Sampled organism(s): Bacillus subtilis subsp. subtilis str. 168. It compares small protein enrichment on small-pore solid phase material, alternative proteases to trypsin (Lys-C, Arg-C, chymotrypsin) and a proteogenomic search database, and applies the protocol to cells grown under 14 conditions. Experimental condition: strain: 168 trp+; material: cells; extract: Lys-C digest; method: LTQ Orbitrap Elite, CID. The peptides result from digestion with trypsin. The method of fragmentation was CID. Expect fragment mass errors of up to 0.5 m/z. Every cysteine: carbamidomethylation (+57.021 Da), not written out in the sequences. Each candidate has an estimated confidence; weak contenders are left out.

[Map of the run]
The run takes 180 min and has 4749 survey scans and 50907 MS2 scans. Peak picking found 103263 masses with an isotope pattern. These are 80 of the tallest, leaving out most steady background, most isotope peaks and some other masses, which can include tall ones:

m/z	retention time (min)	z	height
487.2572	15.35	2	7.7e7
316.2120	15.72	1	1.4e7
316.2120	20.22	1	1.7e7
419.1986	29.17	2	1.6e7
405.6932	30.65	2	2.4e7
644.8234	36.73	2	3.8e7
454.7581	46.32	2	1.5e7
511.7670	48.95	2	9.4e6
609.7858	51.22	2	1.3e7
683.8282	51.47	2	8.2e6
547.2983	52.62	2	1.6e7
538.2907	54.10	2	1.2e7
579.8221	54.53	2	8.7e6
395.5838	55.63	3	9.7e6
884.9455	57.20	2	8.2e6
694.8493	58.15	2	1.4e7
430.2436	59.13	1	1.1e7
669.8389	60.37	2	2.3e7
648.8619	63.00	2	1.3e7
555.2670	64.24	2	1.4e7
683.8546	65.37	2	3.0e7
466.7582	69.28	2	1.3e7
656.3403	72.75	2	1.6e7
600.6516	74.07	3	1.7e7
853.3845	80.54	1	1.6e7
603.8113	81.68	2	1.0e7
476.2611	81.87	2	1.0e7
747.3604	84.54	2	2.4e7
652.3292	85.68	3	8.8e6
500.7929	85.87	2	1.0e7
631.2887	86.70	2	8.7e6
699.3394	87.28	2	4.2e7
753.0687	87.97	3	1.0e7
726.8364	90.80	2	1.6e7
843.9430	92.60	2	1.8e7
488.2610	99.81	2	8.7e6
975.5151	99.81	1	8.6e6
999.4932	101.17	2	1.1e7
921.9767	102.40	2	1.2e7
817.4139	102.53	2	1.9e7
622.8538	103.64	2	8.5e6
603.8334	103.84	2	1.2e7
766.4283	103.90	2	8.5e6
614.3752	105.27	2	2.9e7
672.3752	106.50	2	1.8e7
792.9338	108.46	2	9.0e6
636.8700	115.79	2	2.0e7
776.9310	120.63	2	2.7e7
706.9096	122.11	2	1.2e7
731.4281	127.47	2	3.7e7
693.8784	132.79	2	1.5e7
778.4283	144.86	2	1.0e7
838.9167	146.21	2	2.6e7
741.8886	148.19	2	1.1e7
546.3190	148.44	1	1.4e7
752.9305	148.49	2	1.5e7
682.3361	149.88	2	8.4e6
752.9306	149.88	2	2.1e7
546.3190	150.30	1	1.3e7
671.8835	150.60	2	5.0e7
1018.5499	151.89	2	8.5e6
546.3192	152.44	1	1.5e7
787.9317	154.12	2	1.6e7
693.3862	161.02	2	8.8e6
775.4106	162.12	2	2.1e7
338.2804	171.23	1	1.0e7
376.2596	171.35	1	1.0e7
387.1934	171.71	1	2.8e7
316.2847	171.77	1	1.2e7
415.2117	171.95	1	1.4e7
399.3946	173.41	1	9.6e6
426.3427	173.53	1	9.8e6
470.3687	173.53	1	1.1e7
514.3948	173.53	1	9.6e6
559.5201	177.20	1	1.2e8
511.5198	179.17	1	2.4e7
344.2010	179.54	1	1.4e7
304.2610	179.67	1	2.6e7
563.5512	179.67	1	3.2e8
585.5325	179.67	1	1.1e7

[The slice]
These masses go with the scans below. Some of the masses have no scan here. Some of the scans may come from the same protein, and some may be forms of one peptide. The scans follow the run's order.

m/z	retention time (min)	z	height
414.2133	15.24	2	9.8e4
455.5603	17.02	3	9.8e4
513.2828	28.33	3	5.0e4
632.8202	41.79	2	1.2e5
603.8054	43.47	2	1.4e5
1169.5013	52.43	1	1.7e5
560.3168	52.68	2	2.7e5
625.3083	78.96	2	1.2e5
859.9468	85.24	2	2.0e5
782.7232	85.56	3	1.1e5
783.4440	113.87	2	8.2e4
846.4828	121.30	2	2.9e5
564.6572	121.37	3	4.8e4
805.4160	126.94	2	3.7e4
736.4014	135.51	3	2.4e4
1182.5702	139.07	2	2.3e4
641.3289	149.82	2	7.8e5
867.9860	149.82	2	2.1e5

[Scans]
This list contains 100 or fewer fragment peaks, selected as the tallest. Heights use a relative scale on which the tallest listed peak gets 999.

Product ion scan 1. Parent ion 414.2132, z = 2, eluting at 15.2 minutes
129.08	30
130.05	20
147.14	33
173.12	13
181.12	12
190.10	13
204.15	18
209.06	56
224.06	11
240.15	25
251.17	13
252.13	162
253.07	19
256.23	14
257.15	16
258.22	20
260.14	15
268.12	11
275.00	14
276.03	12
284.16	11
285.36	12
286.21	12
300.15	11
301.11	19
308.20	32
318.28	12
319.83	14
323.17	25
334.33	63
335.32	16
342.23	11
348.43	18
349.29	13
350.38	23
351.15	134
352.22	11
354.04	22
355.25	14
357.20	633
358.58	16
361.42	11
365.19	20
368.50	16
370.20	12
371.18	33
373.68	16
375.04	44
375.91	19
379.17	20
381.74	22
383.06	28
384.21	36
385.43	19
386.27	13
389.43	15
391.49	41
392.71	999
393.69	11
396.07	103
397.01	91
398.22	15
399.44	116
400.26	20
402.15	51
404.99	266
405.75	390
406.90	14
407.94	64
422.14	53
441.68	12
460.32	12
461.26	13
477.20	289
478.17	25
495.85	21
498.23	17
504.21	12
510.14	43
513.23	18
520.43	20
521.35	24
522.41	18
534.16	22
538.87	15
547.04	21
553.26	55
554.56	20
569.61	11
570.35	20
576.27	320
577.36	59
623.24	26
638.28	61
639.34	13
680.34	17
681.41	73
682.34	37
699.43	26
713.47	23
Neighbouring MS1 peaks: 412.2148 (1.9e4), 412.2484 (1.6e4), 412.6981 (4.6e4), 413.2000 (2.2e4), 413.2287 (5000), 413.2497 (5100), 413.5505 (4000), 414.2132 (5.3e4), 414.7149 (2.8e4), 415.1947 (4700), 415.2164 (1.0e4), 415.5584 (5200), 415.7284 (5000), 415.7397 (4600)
Labelled peaks: [(129.08, "y1-18"), (147.14, "y1"), (252.13, "b2"), (323.17, "a3"), (351.15, "b3"), (352.22, "b3 13C"), (357.20, "y6^2+"), (404.99, "precursor-18^2+"), (422.14, "b4"), (477.20, "y4"), (478.17, "y4 13C"), (553.26, "b5"), (576.27, "y5"), (577.36, "y5 13C"), (681.41, "b6"), (682.34, "b6 13C")]
Likeliest peptide: [Carbamyl]-AHVAMQK - 90%
From: Protein translocase subunit SecA (secA, P28366)

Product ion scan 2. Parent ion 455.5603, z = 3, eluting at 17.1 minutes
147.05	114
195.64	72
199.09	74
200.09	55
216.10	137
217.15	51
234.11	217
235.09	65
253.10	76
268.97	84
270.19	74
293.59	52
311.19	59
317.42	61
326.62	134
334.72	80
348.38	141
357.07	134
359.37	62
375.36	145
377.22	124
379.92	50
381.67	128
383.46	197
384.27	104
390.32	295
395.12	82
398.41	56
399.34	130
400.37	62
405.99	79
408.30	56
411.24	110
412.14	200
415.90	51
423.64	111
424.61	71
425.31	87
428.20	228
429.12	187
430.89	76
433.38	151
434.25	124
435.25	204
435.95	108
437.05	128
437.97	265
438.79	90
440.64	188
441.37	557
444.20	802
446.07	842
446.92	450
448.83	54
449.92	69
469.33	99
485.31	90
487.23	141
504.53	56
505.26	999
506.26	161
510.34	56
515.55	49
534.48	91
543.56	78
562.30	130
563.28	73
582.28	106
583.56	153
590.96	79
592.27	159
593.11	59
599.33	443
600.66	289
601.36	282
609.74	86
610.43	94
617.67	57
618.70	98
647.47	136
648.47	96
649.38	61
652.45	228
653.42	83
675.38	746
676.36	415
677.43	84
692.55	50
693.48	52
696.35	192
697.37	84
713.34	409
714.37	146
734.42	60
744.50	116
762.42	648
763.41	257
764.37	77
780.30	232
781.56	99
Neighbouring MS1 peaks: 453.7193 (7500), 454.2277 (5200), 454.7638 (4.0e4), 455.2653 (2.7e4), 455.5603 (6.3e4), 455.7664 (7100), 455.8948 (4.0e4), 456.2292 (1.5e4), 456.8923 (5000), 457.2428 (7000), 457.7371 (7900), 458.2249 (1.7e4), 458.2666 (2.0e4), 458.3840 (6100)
Labelled peaks: [(147.05, "y1"), (326.62, "y5^2+"), (390.32, "y3"), (411.24, "b3-17"), (428.20, "b3"), (430.89, "b7^2+"), (469.33, "y8^2+"), (485.31, "b4"), (505.26, "y4"), (506.26, "y4 13C"), (583.56, "y10^2+"), (599.33, "b5"), (609.74, "b10^2+"), (652.45, "y5"), (653.42, "y5 13C"), (713.34, "b6"), (714.37, "b6 13C")]
Likeliest peptide: [Carbamyl]-RVEGNNFDSRK - 80%
From: Protein translocase subunit SecA (secA, P28366), if the peptide is right

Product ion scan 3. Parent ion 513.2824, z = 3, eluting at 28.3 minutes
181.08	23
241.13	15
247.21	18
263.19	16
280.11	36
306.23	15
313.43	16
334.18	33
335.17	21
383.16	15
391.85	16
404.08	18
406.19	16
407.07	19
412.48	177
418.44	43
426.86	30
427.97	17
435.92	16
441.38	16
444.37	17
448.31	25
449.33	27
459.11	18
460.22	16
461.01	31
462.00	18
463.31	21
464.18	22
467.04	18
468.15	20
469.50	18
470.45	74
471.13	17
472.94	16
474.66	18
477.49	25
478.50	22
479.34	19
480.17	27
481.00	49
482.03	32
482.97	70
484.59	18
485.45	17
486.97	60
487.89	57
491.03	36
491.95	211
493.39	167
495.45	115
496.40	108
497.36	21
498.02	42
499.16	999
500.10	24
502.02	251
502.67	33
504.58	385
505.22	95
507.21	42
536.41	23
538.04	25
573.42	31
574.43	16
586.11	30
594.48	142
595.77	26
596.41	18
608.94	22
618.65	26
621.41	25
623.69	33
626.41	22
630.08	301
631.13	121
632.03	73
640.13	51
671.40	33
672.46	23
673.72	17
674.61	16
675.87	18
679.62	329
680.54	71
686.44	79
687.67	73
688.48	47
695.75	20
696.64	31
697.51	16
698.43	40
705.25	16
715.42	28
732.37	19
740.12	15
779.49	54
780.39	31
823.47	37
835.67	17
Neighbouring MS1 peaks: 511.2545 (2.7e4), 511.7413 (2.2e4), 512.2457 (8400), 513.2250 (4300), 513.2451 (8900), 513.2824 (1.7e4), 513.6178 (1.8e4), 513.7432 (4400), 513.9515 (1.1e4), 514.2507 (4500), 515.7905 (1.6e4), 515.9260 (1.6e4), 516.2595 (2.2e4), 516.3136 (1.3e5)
Labelled peaks: [(181.08, "b1"), (280.11, "b2"), (412.48, "y7^2+"), (464.18, "b4"), (573.42, "y5"), (594.48, "y10^2+"), (630.08, "y11^2+"), (679.62, "y12^2+"), (686.44, "y6"), (715.42, "b6"), (823.47, "y7")]
Likeliest peptide: [Carbamyl]-HVALNHHINQALK - 85%
From: Protein translocase subunit SecA (secA, P28366)

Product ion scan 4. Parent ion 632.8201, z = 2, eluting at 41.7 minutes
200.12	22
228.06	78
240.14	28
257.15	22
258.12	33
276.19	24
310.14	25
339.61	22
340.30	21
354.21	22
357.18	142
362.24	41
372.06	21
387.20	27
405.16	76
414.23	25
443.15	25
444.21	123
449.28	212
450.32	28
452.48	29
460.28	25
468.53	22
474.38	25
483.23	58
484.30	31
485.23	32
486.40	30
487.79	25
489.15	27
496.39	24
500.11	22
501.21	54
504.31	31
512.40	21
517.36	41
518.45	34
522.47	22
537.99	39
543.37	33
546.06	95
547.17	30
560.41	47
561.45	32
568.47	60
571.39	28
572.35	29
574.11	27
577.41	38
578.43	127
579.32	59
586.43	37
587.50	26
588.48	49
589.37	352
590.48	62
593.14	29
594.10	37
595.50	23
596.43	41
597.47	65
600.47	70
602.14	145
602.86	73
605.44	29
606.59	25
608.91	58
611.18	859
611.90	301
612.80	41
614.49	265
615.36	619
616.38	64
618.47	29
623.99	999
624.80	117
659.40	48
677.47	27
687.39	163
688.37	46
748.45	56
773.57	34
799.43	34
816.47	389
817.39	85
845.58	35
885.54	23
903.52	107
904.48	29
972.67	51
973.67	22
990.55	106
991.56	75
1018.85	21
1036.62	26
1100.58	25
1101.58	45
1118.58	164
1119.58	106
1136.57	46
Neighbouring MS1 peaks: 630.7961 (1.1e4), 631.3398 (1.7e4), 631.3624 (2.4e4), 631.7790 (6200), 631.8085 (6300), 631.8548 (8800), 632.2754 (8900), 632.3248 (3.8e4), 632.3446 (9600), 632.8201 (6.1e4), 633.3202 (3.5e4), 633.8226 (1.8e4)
Labelled peaks: [(362.24, "y3"), (449.28, "y4"), (450.32, "y4 13C"), (517.36, "b4"), (546.06, "y10^2+"), (571.39, "b5-17"), (578.43, "y5"), (579.32, "y5 13C"), (623.99, "precursor-18^2+"), (677.47, "y6"), (687.39, "b6"), (688.37, "b6 13C"), (748.45, "y7"), (799.43, "b7-17"), (816.47, "b7"), (817.39, "b7 13C"), (885.54, "b8-18"), (903.52, "b8"), (990.55, "b9"), (1100.58, "b10-18"), (1101.58, "b10-17"), (1118.58, "b10"), (1119.58, "b10 13C")]
Likeliest peptide: [Carbamyl]-MVSRAVESSQK - 90%
From: Protein translocase subunit SecA (secA, P28366)

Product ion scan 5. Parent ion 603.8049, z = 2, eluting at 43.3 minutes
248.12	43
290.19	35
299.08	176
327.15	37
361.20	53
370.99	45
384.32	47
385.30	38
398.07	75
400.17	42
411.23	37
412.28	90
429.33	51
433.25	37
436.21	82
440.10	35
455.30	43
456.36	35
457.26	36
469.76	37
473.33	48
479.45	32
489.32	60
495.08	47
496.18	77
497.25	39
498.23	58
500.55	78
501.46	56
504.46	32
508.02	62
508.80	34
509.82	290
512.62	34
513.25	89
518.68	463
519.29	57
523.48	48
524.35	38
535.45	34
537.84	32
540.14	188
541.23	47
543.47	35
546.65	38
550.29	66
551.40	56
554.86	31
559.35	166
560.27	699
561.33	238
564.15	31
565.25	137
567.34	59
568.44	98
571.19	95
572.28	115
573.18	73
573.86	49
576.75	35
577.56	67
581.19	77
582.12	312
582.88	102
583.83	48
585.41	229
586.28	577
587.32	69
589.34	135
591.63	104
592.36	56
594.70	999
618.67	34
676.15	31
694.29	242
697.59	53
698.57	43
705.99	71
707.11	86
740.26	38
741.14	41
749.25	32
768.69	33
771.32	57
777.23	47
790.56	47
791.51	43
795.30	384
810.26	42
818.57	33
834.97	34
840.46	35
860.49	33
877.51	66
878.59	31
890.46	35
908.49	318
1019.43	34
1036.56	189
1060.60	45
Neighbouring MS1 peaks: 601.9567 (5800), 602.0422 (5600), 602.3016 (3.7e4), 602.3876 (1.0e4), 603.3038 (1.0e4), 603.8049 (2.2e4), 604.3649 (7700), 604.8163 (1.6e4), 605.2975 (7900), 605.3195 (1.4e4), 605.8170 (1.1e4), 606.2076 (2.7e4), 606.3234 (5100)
Labelled peaks: [(248.12, "y2"), (299.08, "b3"), (361.20, "y3-18"), (384.32, "a4"), (412.28, "b4"), (436.21, "y4"), (509.82, "y9-18^2+"), (513.25, "b5"), (518.68, "y9^2+"), (559.35, "y10-18^2+"), (565.25, "y5"), (568.44, "y10^2+"), (594.70, "precursor-18^2+"), (694.29, "y6"), (771.32, "b7"), (795.30, "y7"), (890.46, "y8-18"), (908.49, "y8"), (1019.43, "y9-17"), (1036.56, "y9")]
Likeliest peptide: AVQLTEEGMTK - 99%
From: Protein translocase subunit SecA (secA, P28366)

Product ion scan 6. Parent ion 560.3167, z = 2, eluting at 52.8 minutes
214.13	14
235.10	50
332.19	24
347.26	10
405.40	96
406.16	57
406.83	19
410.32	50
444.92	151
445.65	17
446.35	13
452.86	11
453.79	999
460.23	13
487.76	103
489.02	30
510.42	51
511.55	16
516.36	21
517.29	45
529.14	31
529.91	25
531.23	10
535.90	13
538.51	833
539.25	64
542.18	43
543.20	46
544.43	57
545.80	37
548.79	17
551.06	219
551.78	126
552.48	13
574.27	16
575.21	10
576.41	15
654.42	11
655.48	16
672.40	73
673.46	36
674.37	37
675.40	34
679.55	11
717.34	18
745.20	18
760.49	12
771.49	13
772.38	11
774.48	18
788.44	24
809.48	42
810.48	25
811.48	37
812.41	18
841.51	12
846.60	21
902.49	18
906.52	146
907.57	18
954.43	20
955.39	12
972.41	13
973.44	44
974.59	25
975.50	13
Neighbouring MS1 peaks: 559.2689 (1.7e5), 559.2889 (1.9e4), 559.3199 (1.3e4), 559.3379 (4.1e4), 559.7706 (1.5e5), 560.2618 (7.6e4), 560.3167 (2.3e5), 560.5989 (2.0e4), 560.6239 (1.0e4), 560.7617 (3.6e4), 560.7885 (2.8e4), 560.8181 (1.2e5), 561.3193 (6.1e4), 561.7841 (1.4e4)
Labelled peaks: [(332.19, "y3"), (405.40, "y7^2+"), (453.79, "y8^2+"), (487.76, "b9^2+"), (510.42, "y9^2+"), (544.43, "y5"), (551.06, "precursor-18^2+"), (672.40, "y6"), (673.46, "y6 13C"), (675.40, "b6"), (788.44, "b7"), (809.48, "y7"), (810.48, "y7 13C"), (906.52, "y8"), (907.57, "y8 13C"), (973.44, "b9"), (974.59, "b9 13C")]
Likeliest peptide: [Carbamyl]-GIPHQVLNAK - 80%
From: Protein translocase subunit SecA (secA, P28366), if the peptide is right

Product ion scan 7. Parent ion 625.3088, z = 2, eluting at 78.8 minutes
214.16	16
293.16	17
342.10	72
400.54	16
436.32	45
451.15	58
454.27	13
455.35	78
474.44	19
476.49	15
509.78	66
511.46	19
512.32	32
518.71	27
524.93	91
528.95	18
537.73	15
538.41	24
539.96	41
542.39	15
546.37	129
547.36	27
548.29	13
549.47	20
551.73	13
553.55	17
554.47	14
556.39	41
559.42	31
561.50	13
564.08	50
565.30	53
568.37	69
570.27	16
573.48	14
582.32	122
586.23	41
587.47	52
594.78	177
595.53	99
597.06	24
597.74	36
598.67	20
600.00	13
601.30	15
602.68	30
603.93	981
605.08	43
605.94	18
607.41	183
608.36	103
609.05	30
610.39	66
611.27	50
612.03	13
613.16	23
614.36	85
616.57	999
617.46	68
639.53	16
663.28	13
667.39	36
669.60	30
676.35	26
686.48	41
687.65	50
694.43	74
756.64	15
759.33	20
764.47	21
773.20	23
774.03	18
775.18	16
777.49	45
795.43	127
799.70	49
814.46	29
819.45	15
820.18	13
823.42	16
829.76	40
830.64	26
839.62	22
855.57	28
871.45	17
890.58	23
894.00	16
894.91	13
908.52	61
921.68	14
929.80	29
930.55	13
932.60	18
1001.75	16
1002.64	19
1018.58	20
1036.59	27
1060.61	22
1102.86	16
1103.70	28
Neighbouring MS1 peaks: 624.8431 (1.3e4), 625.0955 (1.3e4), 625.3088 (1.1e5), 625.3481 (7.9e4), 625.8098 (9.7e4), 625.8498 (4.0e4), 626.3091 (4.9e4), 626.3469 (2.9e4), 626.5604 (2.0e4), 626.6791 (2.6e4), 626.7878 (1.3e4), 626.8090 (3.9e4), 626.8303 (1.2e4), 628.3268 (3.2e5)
Compared with scan 5, the neutral mass is about 43.01 Da heavier. Shared peaks include that scan's y4, y5, y6, y7, y8, y9 and y10^2+. Moved by the same mass: that scan's b4 to 455.35, b5 to 556.39, b7 to 814.46.
Labelled peaks: [(436.32, "y4"), (455.35, "b4"), (538.41, "b5-18"), (556.39, "b5"), (565.30, "y5"), (568.37, "y10^2+"), (616.57, "precursor-18^2+"), (667.39, "b6-18"), (676.35, "y6-18"), (694.43, "y6"), (777.49, "y7-18"), (795.43, "y7"), (814.46, "b7"), (890.58, "y8-18"), (908.52, "y8"), (1018.58, "y9-18"), (1036.59, "y9"), (1103.70, "b10")]
Likeliest peptide: [Carbamyl]-AVQLTEEGMTK - 90%
From: Protein translocase subunit SecA (secA, P28366)

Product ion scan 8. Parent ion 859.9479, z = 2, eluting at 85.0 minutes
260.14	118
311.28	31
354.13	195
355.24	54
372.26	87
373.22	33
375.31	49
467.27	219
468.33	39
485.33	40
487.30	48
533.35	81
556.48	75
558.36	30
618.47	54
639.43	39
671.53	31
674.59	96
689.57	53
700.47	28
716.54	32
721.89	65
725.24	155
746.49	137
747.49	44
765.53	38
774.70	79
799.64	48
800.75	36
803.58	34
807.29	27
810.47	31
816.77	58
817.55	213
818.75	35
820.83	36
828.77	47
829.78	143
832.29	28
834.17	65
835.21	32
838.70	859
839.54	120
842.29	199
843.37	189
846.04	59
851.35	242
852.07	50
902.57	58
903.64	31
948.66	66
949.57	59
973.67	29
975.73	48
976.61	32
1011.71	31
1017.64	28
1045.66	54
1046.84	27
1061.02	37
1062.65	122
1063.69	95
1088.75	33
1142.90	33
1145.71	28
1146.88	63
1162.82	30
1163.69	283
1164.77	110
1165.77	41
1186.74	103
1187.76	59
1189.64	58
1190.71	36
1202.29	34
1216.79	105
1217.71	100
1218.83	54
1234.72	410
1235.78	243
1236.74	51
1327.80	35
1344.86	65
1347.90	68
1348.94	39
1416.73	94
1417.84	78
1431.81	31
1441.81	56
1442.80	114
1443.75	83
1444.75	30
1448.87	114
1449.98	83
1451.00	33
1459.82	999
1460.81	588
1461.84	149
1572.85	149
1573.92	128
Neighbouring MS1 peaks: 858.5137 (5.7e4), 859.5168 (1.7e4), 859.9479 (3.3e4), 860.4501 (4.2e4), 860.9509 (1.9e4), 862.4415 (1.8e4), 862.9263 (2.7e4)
Labelled peaks: [(260.14, "y2"), (354.13, "b4-18"), (372.26, "b4"), (375.31, "y3"), (467.27, "b5-18"), (485.33, "b5"), (533.35, "y5"), (556.48, "b6"), (639.43, "b7-18"), (671.53, "y6-18"), (674.59, "y13^2+"), (689.57, "y6"), (725.24, "y14^2+"), (746.49, "y7"), (747.49, "y7 13C"), (817.55, "y8"), (818.75, "y8 13C"), (851.35, "precursor-18^2+"), (902.57, "b9"), (903.64, "b9 13C"), (948.66, "y9"), (973.67, "b10"), (1045.66, "y10-17"), (1046.84, "y10-17 13C"), (1062.65, "y10"), (1063.69, "y10 13C"), (1145.71, "y11-18"), (1163.69, "y11"), (1164.77, "y11 13C"), (1186.74, "b12"), (1187.76, "b12 13C"), (1216.79, "y12-18"), (1234.72, "y12"), (1235.78, "y12 13C"), (1327.80, "b14-17"), (1344.86, "b14"), (1347.90, "y13"), (1348.94, "y13 13C"), (1441.81, "b15-18"), (1442.80, "b15-17"), (1443.75, "b15-17 13C"), (1448.87, "y14"), (1449.98, "y14 13C"), (1459.82, "b15"), (1460.81, "b15 13C"), (1572.85, "b16"), (1573.92, "b16 13C")]
Likeliest peptide: [Carbamyl]-GAVTIATNMAGRGTDIK - 90%
From: Protein translocase subunit SecA (secA, P28366)

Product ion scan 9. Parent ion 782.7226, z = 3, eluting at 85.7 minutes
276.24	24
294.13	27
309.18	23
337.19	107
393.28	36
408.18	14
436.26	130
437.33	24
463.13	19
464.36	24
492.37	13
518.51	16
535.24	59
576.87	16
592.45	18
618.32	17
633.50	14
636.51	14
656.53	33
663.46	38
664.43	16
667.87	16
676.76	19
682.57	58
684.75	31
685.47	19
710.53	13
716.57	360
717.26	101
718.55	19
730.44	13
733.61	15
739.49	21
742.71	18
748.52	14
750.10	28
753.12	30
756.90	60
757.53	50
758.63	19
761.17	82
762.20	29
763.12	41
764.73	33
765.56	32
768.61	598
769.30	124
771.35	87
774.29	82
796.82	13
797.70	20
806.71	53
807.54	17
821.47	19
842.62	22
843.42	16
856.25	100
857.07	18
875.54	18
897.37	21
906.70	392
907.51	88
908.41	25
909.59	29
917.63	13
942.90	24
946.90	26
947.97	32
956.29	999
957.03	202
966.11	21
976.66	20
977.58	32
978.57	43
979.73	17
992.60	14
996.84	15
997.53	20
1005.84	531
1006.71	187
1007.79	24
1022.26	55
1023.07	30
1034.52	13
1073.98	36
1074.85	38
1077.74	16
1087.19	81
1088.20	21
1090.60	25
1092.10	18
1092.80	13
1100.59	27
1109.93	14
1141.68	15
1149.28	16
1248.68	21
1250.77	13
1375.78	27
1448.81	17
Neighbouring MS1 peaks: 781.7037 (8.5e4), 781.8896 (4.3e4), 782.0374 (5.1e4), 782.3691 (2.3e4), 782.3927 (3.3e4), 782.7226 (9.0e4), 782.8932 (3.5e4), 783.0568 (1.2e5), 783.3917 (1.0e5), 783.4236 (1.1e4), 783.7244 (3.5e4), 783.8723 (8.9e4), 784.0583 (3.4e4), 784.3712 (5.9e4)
Labelled peaks: [(309.18, "a3"), (337.19, "b3"), (436.26, "b4"), (437.33, "b4 13C"), (535.24, "b5"), (716.57, "y19^3+"), (717.26, "b7-18"), (761.17, "y7-17"), (762.20, "y7-17 13C"), (806.71, "y14^2+"), (842.62, "b15^2+"), (856.25, "y15^2+"), (906.70, "y16^2+"), (956.29, "y17^2+"), (978.57, "b9"), (979.73, "b9 13C"), (1005.84, "y18^2+"), (1073.98, "y19^2+"), (1100.59, "b20^2+")]
Likeliest peptide: [Carbamyl]-GVHVVTVNEYLASRDAEQMGK - 75%
From: Protein translocase subunit SecA (secA, P28366), if the peptide is right

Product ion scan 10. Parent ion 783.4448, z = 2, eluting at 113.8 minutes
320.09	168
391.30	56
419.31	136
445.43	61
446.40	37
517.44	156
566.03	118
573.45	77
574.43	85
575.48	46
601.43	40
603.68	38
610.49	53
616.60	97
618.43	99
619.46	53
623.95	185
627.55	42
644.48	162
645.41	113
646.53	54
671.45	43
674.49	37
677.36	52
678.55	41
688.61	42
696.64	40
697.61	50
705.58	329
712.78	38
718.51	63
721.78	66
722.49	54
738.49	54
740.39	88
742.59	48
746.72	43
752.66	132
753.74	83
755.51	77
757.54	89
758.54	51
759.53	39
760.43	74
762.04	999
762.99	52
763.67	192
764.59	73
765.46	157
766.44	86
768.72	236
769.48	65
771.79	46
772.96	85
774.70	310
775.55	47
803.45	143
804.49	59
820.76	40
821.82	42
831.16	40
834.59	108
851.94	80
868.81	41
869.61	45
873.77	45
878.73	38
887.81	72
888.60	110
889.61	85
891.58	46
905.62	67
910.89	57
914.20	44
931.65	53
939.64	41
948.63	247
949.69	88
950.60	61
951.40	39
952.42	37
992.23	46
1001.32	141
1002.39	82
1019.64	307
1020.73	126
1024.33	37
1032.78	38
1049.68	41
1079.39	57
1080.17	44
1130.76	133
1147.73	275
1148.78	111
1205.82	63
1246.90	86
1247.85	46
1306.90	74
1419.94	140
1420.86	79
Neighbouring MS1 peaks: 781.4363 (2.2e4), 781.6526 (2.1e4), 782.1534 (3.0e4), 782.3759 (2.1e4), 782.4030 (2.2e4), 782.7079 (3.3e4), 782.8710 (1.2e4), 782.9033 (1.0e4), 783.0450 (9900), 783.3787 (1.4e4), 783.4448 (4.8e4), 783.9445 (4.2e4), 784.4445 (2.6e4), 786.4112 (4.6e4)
Labelled peaks: [(320.09, "b2"), (391.30, "a3"), (419.31, "b3"), (517.44, "y4"), (574.43, "y10^2+"), (601.43, "b5-17"), (616.60, "y5"), (618.43, "b5"), (619.46, "b5 13C"), (623.95, "y11^2+"), (705.58, "y12^2+"), (763.67, "y6"), (764.59, "y6 13C"), (774.70, "precursor-18^2+"), (803.45, "b7"), (804.49, "b7 13C"), (834.59, "y7"), (931.65, "y8-17"), (948.63, "y8"), (949.69, "y8 13C"), (1019.64, "y9"), (1020.73, "y9 13C"), (1049.68, "b9"), (1130.76, "y10-17"), (1147.73, "y10"), (1148.78, "y10 13C"), (1205.82, "b10"), (1246.90, "y11"), (1247.85, "y11 13C"), (1306.90, "b11"), (1419.94, "b12"), (1420.86, "b12 13C")]
Likeliest peptide: [Carbamyl]-LYVQANAFVRTLK - 90%
From: Protein translocase subunit SecA (secA, P28366)

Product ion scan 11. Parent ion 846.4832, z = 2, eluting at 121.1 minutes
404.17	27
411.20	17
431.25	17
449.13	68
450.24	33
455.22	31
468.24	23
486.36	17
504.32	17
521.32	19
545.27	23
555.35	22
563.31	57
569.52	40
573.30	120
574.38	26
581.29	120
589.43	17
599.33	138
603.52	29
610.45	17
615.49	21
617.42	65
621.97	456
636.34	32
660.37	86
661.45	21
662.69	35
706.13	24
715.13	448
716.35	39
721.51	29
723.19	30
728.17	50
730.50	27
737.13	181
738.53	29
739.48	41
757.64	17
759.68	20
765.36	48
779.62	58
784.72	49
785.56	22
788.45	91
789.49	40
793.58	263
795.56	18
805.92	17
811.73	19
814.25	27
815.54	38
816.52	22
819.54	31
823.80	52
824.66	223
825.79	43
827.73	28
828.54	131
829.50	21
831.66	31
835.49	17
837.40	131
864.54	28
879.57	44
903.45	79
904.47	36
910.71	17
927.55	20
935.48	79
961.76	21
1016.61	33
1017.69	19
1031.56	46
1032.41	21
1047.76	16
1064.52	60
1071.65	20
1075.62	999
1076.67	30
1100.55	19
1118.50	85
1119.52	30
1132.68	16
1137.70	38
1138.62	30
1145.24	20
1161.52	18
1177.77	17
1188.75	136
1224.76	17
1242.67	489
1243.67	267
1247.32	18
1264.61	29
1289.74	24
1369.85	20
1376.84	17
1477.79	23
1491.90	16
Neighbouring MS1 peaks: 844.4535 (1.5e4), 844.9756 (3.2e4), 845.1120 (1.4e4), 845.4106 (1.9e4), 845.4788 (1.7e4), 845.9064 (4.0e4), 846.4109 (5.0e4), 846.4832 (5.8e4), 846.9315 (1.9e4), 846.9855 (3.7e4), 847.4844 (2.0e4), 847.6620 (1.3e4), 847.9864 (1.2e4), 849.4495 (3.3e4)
Labelled peaks: [(599.33, "b6-18"), (603.52, "y6"), (617.42, "b6"), (837.40, "precursor-18^2+"), (879.57, "y8"), (1075.62, "y10"), (1076.67, "y10 13C"), (1188.75, "y11"), (1289.74, "y12"), (1477.79, "y14")]
Likeliest peptide: TLTSTLPVYLNALTGK - 99%
From: Protein translocase subunit SecA (secA, P28366)

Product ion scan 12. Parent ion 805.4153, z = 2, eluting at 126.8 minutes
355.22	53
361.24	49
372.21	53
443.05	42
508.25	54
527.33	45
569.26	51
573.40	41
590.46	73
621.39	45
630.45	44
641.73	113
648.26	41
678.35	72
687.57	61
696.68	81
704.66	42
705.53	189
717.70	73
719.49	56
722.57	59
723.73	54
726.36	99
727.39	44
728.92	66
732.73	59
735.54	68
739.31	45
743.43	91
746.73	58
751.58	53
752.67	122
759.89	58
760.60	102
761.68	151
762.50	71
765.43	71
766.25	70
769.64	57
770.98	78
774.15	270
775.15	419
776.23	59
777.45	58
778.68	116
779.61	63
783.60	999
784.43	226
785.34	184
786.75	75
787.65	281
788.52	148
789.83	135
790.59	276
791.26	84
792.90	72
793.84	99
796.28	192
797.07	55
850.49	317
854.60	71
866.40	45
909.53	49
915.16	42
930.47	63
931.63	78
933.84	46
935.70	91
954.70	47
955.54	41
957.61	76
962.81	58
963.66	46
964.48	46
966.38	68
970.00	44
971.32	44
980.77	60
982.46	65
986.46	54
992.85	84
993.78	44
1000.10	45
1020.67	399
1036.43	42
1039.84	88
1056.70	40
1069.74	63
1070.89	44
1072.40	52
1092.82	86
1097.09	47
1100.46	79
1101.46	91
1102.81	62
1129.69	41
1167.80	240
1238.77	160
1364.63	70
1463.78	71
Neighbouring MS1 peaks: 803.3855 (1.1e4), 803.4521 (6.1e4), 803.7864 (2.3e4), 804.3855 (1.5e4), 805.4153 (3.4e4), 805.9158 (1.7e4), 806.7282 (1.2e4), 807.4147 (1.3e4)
Labelled peaks: nothing assigned
Likeliest peptide: none found

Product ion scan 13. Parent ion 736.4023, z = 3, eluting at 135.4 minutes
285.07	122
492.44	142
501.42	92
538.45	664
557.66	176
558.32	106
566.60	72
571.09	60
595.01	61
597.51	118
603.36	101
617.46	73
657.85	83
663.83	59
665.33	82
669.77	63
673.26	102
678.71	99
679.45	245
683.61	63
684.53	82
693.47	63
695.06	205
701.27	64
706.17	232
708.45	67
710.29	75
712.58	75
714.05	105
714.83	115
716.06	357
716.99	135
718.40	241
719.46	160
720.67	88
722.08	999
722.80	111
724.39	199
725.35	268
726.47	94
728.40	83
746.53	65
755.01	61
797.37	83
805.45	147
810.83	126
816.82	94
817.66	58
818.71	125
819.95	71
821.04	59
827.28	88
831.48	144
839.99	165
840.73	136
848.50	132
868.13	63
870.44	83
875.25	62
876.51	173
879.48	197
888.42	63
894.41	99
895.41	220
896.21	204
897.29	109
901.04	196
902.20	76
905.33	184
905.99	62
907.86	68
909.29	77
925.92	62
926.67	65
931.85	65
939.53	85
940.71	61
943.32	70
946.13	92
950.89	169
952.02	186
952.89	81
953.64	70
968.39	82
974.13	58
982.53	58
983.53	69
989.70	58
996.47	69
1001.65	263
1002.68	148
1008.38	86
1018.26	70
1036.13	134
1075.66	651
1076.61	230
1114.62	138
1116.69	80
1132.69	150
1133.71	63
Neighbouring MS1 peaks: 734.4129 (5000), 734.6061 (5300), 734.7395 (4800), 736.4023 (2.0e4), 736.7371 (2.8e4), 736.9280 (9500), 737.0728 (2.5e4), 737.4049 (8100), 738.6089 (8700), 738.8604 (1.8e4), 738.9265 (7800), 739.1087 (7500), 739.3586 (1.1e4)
Labelled peaks: nothing assigned
Likeliest peptide: no confident match

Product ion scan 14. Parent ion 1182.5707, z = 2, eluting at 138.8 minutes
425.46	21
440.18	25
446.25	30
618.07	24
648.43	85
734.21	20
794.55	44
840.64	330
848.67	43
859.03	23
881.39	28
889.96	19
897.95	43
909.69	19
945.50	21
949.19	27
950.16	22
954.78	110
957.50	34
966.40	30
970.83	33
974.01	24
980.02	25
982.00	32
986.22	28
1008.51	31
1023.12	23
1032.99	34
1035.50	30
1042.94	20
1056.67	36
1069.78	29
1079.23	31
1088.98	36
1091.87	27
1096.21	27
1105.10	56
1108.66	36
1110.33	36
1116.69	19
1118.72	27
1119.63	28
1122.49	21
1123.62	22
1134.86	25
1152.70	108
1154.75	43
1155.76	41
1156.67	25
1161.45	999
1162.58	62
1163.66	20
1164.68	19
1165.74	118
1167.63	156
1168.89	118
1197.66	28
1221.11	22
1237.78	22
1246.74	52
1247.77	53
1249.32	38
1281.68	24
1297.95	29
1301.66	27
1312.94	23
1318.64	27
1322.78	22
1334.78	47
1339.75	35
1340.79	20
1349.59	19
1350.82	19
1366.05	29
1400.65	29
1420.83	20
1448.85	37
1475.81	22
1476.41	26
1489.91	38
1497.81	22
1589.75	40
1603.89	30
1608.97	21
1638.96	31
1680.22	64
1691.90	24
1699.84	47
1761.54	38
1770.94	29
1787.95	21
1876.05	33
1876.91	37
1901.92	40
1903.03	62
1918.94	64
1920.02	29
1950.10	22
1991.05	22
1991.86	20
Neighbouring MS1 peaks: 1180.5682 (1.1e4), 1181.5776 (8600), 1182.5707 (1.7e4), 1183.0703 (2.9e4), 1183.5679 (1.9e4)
Labelled peaks: [(440.18, "b4-17"), (446.25, "y4"), (648.43, "y6"), (840.64, "y15^2+"), (954.78, "y17^2+"), (1008.51, "b9-17"), (1167.63, "y10"), (1197.66, "b11"), (1339.75, "y12"), (1340.79, "y12 13C"), (1489.91, "b13"), (1603.89, "b14"), (1608.97, "y14"), (1699.84, "b15-17"), (1901.92, "b17-17"), (1918.94, "b17"), (1920.02, "b17 13C")]
Likeliest peptide: [Carbamyl]-IANDIDAIRGDYENLSDDALK - 75%
From: Protein translocase subunit SecA (secA, P28366), if the peptide is right

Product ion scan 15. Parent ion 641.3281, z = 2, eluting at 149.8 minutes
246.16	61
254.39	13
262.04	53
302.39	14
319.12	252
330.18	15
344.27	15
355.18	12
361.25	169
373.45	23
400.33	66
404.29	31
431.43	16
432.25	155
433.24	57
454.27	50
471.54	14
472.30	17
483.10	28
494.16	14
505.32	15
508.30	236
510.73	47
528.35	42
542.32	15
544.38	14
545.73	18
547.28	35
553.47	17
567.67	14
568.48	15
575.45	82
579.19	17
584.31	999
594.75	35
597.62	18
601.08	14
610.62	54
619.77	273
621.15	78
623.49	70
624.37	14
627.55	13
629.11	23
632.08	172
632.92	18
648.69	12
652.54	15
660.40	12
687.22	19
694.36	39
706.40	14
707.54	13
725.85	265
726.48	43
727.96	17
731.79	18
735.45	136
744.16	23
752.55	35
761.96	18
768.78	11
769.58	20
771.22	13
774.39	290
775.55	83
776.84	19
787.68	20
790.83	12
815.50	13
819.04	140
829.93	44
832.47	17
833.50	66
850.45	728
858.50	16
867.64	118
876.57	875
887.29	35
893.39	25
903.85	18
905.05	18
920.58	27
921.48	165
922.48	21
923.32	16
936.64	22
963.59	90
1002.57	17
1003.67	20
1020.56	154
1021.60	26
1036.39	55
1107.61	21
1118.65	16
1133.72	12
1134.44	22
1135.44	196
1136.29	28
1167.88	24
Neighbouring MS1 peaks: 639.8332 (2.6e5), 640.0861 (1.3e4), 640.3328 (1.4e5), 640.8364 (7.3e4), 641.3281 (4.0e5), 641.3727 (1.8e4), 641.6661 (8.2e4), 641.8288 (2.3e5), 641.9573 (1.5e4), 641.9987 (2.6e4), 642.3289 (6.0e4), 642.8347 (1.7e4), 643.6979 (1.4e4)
Labelled peaks: [(246.16, "y2"), (262.04, "b2"), (319.12, "b3"), (361.25, "y3"), (404.29, "a4"), (432.25, "b4"), (433.24, "b4 13C"), (508.30, "y4"), (547.28, "b5"), (575.45, "y10-18^2+"), (584.31, "y10^2+"), (735.45, "y6"), (774.39, "b7"), (775.55, "b7 13C"), (833.50, "y7-17"), (850.45, "y7"), (921.48, "b8"), (922.48, "b8 13C"), (963.59, "y8"), (1020.56, "y9"), (1021.60, "y9 13C"), (1036.39, "b9"), (1107.61, "a10"), (1135.44, "b10"), (1136.29, "b10 13C")]
Likeliest peptide: [Carbamyl]-AFGIDNLFDVK - 90%
From: Protein translocase subunit SecA (secA, P28366)

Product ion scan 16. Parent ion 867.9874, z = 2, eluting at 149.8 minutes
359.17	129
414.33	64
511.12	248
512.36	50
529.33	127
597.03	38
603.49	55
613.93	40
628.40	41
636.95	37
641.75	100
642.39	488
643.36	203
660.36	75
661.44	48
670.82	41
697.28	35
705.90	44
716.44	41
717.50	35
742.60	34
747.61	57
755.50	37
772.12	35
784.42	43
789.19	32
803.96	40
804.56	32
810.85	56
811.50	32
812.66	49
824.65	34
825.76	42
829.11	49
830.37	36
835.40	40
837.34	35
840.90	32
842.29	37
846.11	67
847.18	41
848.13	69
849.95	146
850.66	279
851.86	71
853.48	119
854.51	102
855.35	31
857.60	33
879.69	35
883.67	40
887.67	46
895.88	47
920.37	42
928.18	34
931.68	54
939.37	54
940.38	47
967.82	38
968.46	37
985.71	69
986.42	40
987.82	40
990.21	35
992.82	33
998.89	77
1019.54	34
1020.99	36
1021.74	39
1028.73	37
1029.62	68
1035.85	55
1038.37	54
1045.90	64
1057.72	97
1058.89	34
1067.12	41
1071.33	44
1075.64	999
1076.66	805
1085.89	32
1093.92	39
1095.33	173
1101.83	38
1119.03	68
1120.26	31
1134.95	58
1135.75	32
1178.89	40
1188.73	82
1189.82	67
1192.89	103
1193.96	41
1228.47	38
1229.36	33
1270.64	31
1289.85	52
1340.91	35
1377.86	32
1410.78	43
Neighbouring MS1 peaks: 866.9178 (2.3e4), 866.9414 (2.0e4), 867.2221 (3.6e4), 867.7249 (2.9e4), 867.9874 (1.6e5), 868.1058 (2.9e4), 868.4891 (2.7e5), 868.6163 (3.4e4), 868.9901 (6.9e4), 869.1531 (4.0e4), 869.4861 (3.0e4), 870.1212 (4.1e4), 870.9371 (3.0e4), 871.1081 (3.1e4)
Labelled peaks: [(359.17, "b3"), (529.33, "b5-18"), (603.49, "y6"), (642.39, "b6-18"), (643.36, "b6-18 13C"), (660.36, "b6"), (716.44, "y7"), (1019.54, "b9"), (1057.72, "y10-18"), (1058.89, "y10-18 13C"), (1075.64, "y10"), (1076.66, "y10 13C"), (1188.73, "y11"), (1189.82, "y11 13C")]
Likeliest peptide: [Carbamyl]-TLTSTLPVYLNALTGK - 40%
From: Protein translocase subunit SecA (secA, P28366), if the peptide is right

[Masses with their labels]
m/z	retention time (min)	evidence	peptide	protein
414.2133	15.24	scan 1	[Carbamyl]-AHVAMQK	secA
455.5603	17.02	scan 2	[Carbamyl]-RVEGNNFDSRK (uncertain)	secA, if the peptide is right
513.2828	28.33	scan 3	[Carbamyl]-HVALNHHINQALK	secA
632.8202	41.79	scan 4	[Carbamyl]-MVSRAVESSQK	secA
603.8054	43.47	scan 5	AVQLTEEGMTK	secA
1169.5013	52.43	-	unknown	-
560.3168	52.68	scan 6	[Carbamyl]-GIPHQVLNAK (uncertain)	secA, if the peptide is right
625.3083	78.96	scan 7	[Carbamyl]-AVQLTEEGMTK	secA
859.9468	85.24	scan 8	[Carbamyl]-GAVTIATNMAGRGTDIK	secA
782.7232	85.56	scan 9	[Carbamyl]-GVHVVTVNEYLASRDAEQMGK (uncertain)	secA, if the peptide is right
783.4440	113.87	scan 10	[Carbamyl]-LYVQANAFVRTLK	secA
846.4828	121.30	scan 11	TLTSTLPVYLNALTGK	secA
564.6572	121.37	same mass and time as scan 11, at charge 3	TLTSTLPVYLNALTGK	secA
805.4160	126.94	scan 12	unknown	-
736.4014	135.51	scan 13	unknown	-
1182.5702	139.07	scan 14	[Carbamyl]-IANDIDAIRGDYENLSDDALK (uncertain)	secA, if the peptide is right
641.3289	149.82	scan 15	[Carbamyl]-AFGIDNLFDVK	secA
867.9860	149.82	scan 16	[Carbamyl]-TLTSTLPVYLNALTGK (only a guess)	secA, if the peptide is right

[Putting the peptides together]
- Scans 1, 3, 4, 5, 7, 8, 10, 11 and 15: 8 peptides of Protein translocase subunit SecA (secA, P28366). These scans cover residues 107-122, 233-245, 258-268, 272-302, 478-494 and 573-583 of its 841 residues. Scans 2, 6, 9, 14 and 16 may belong here too.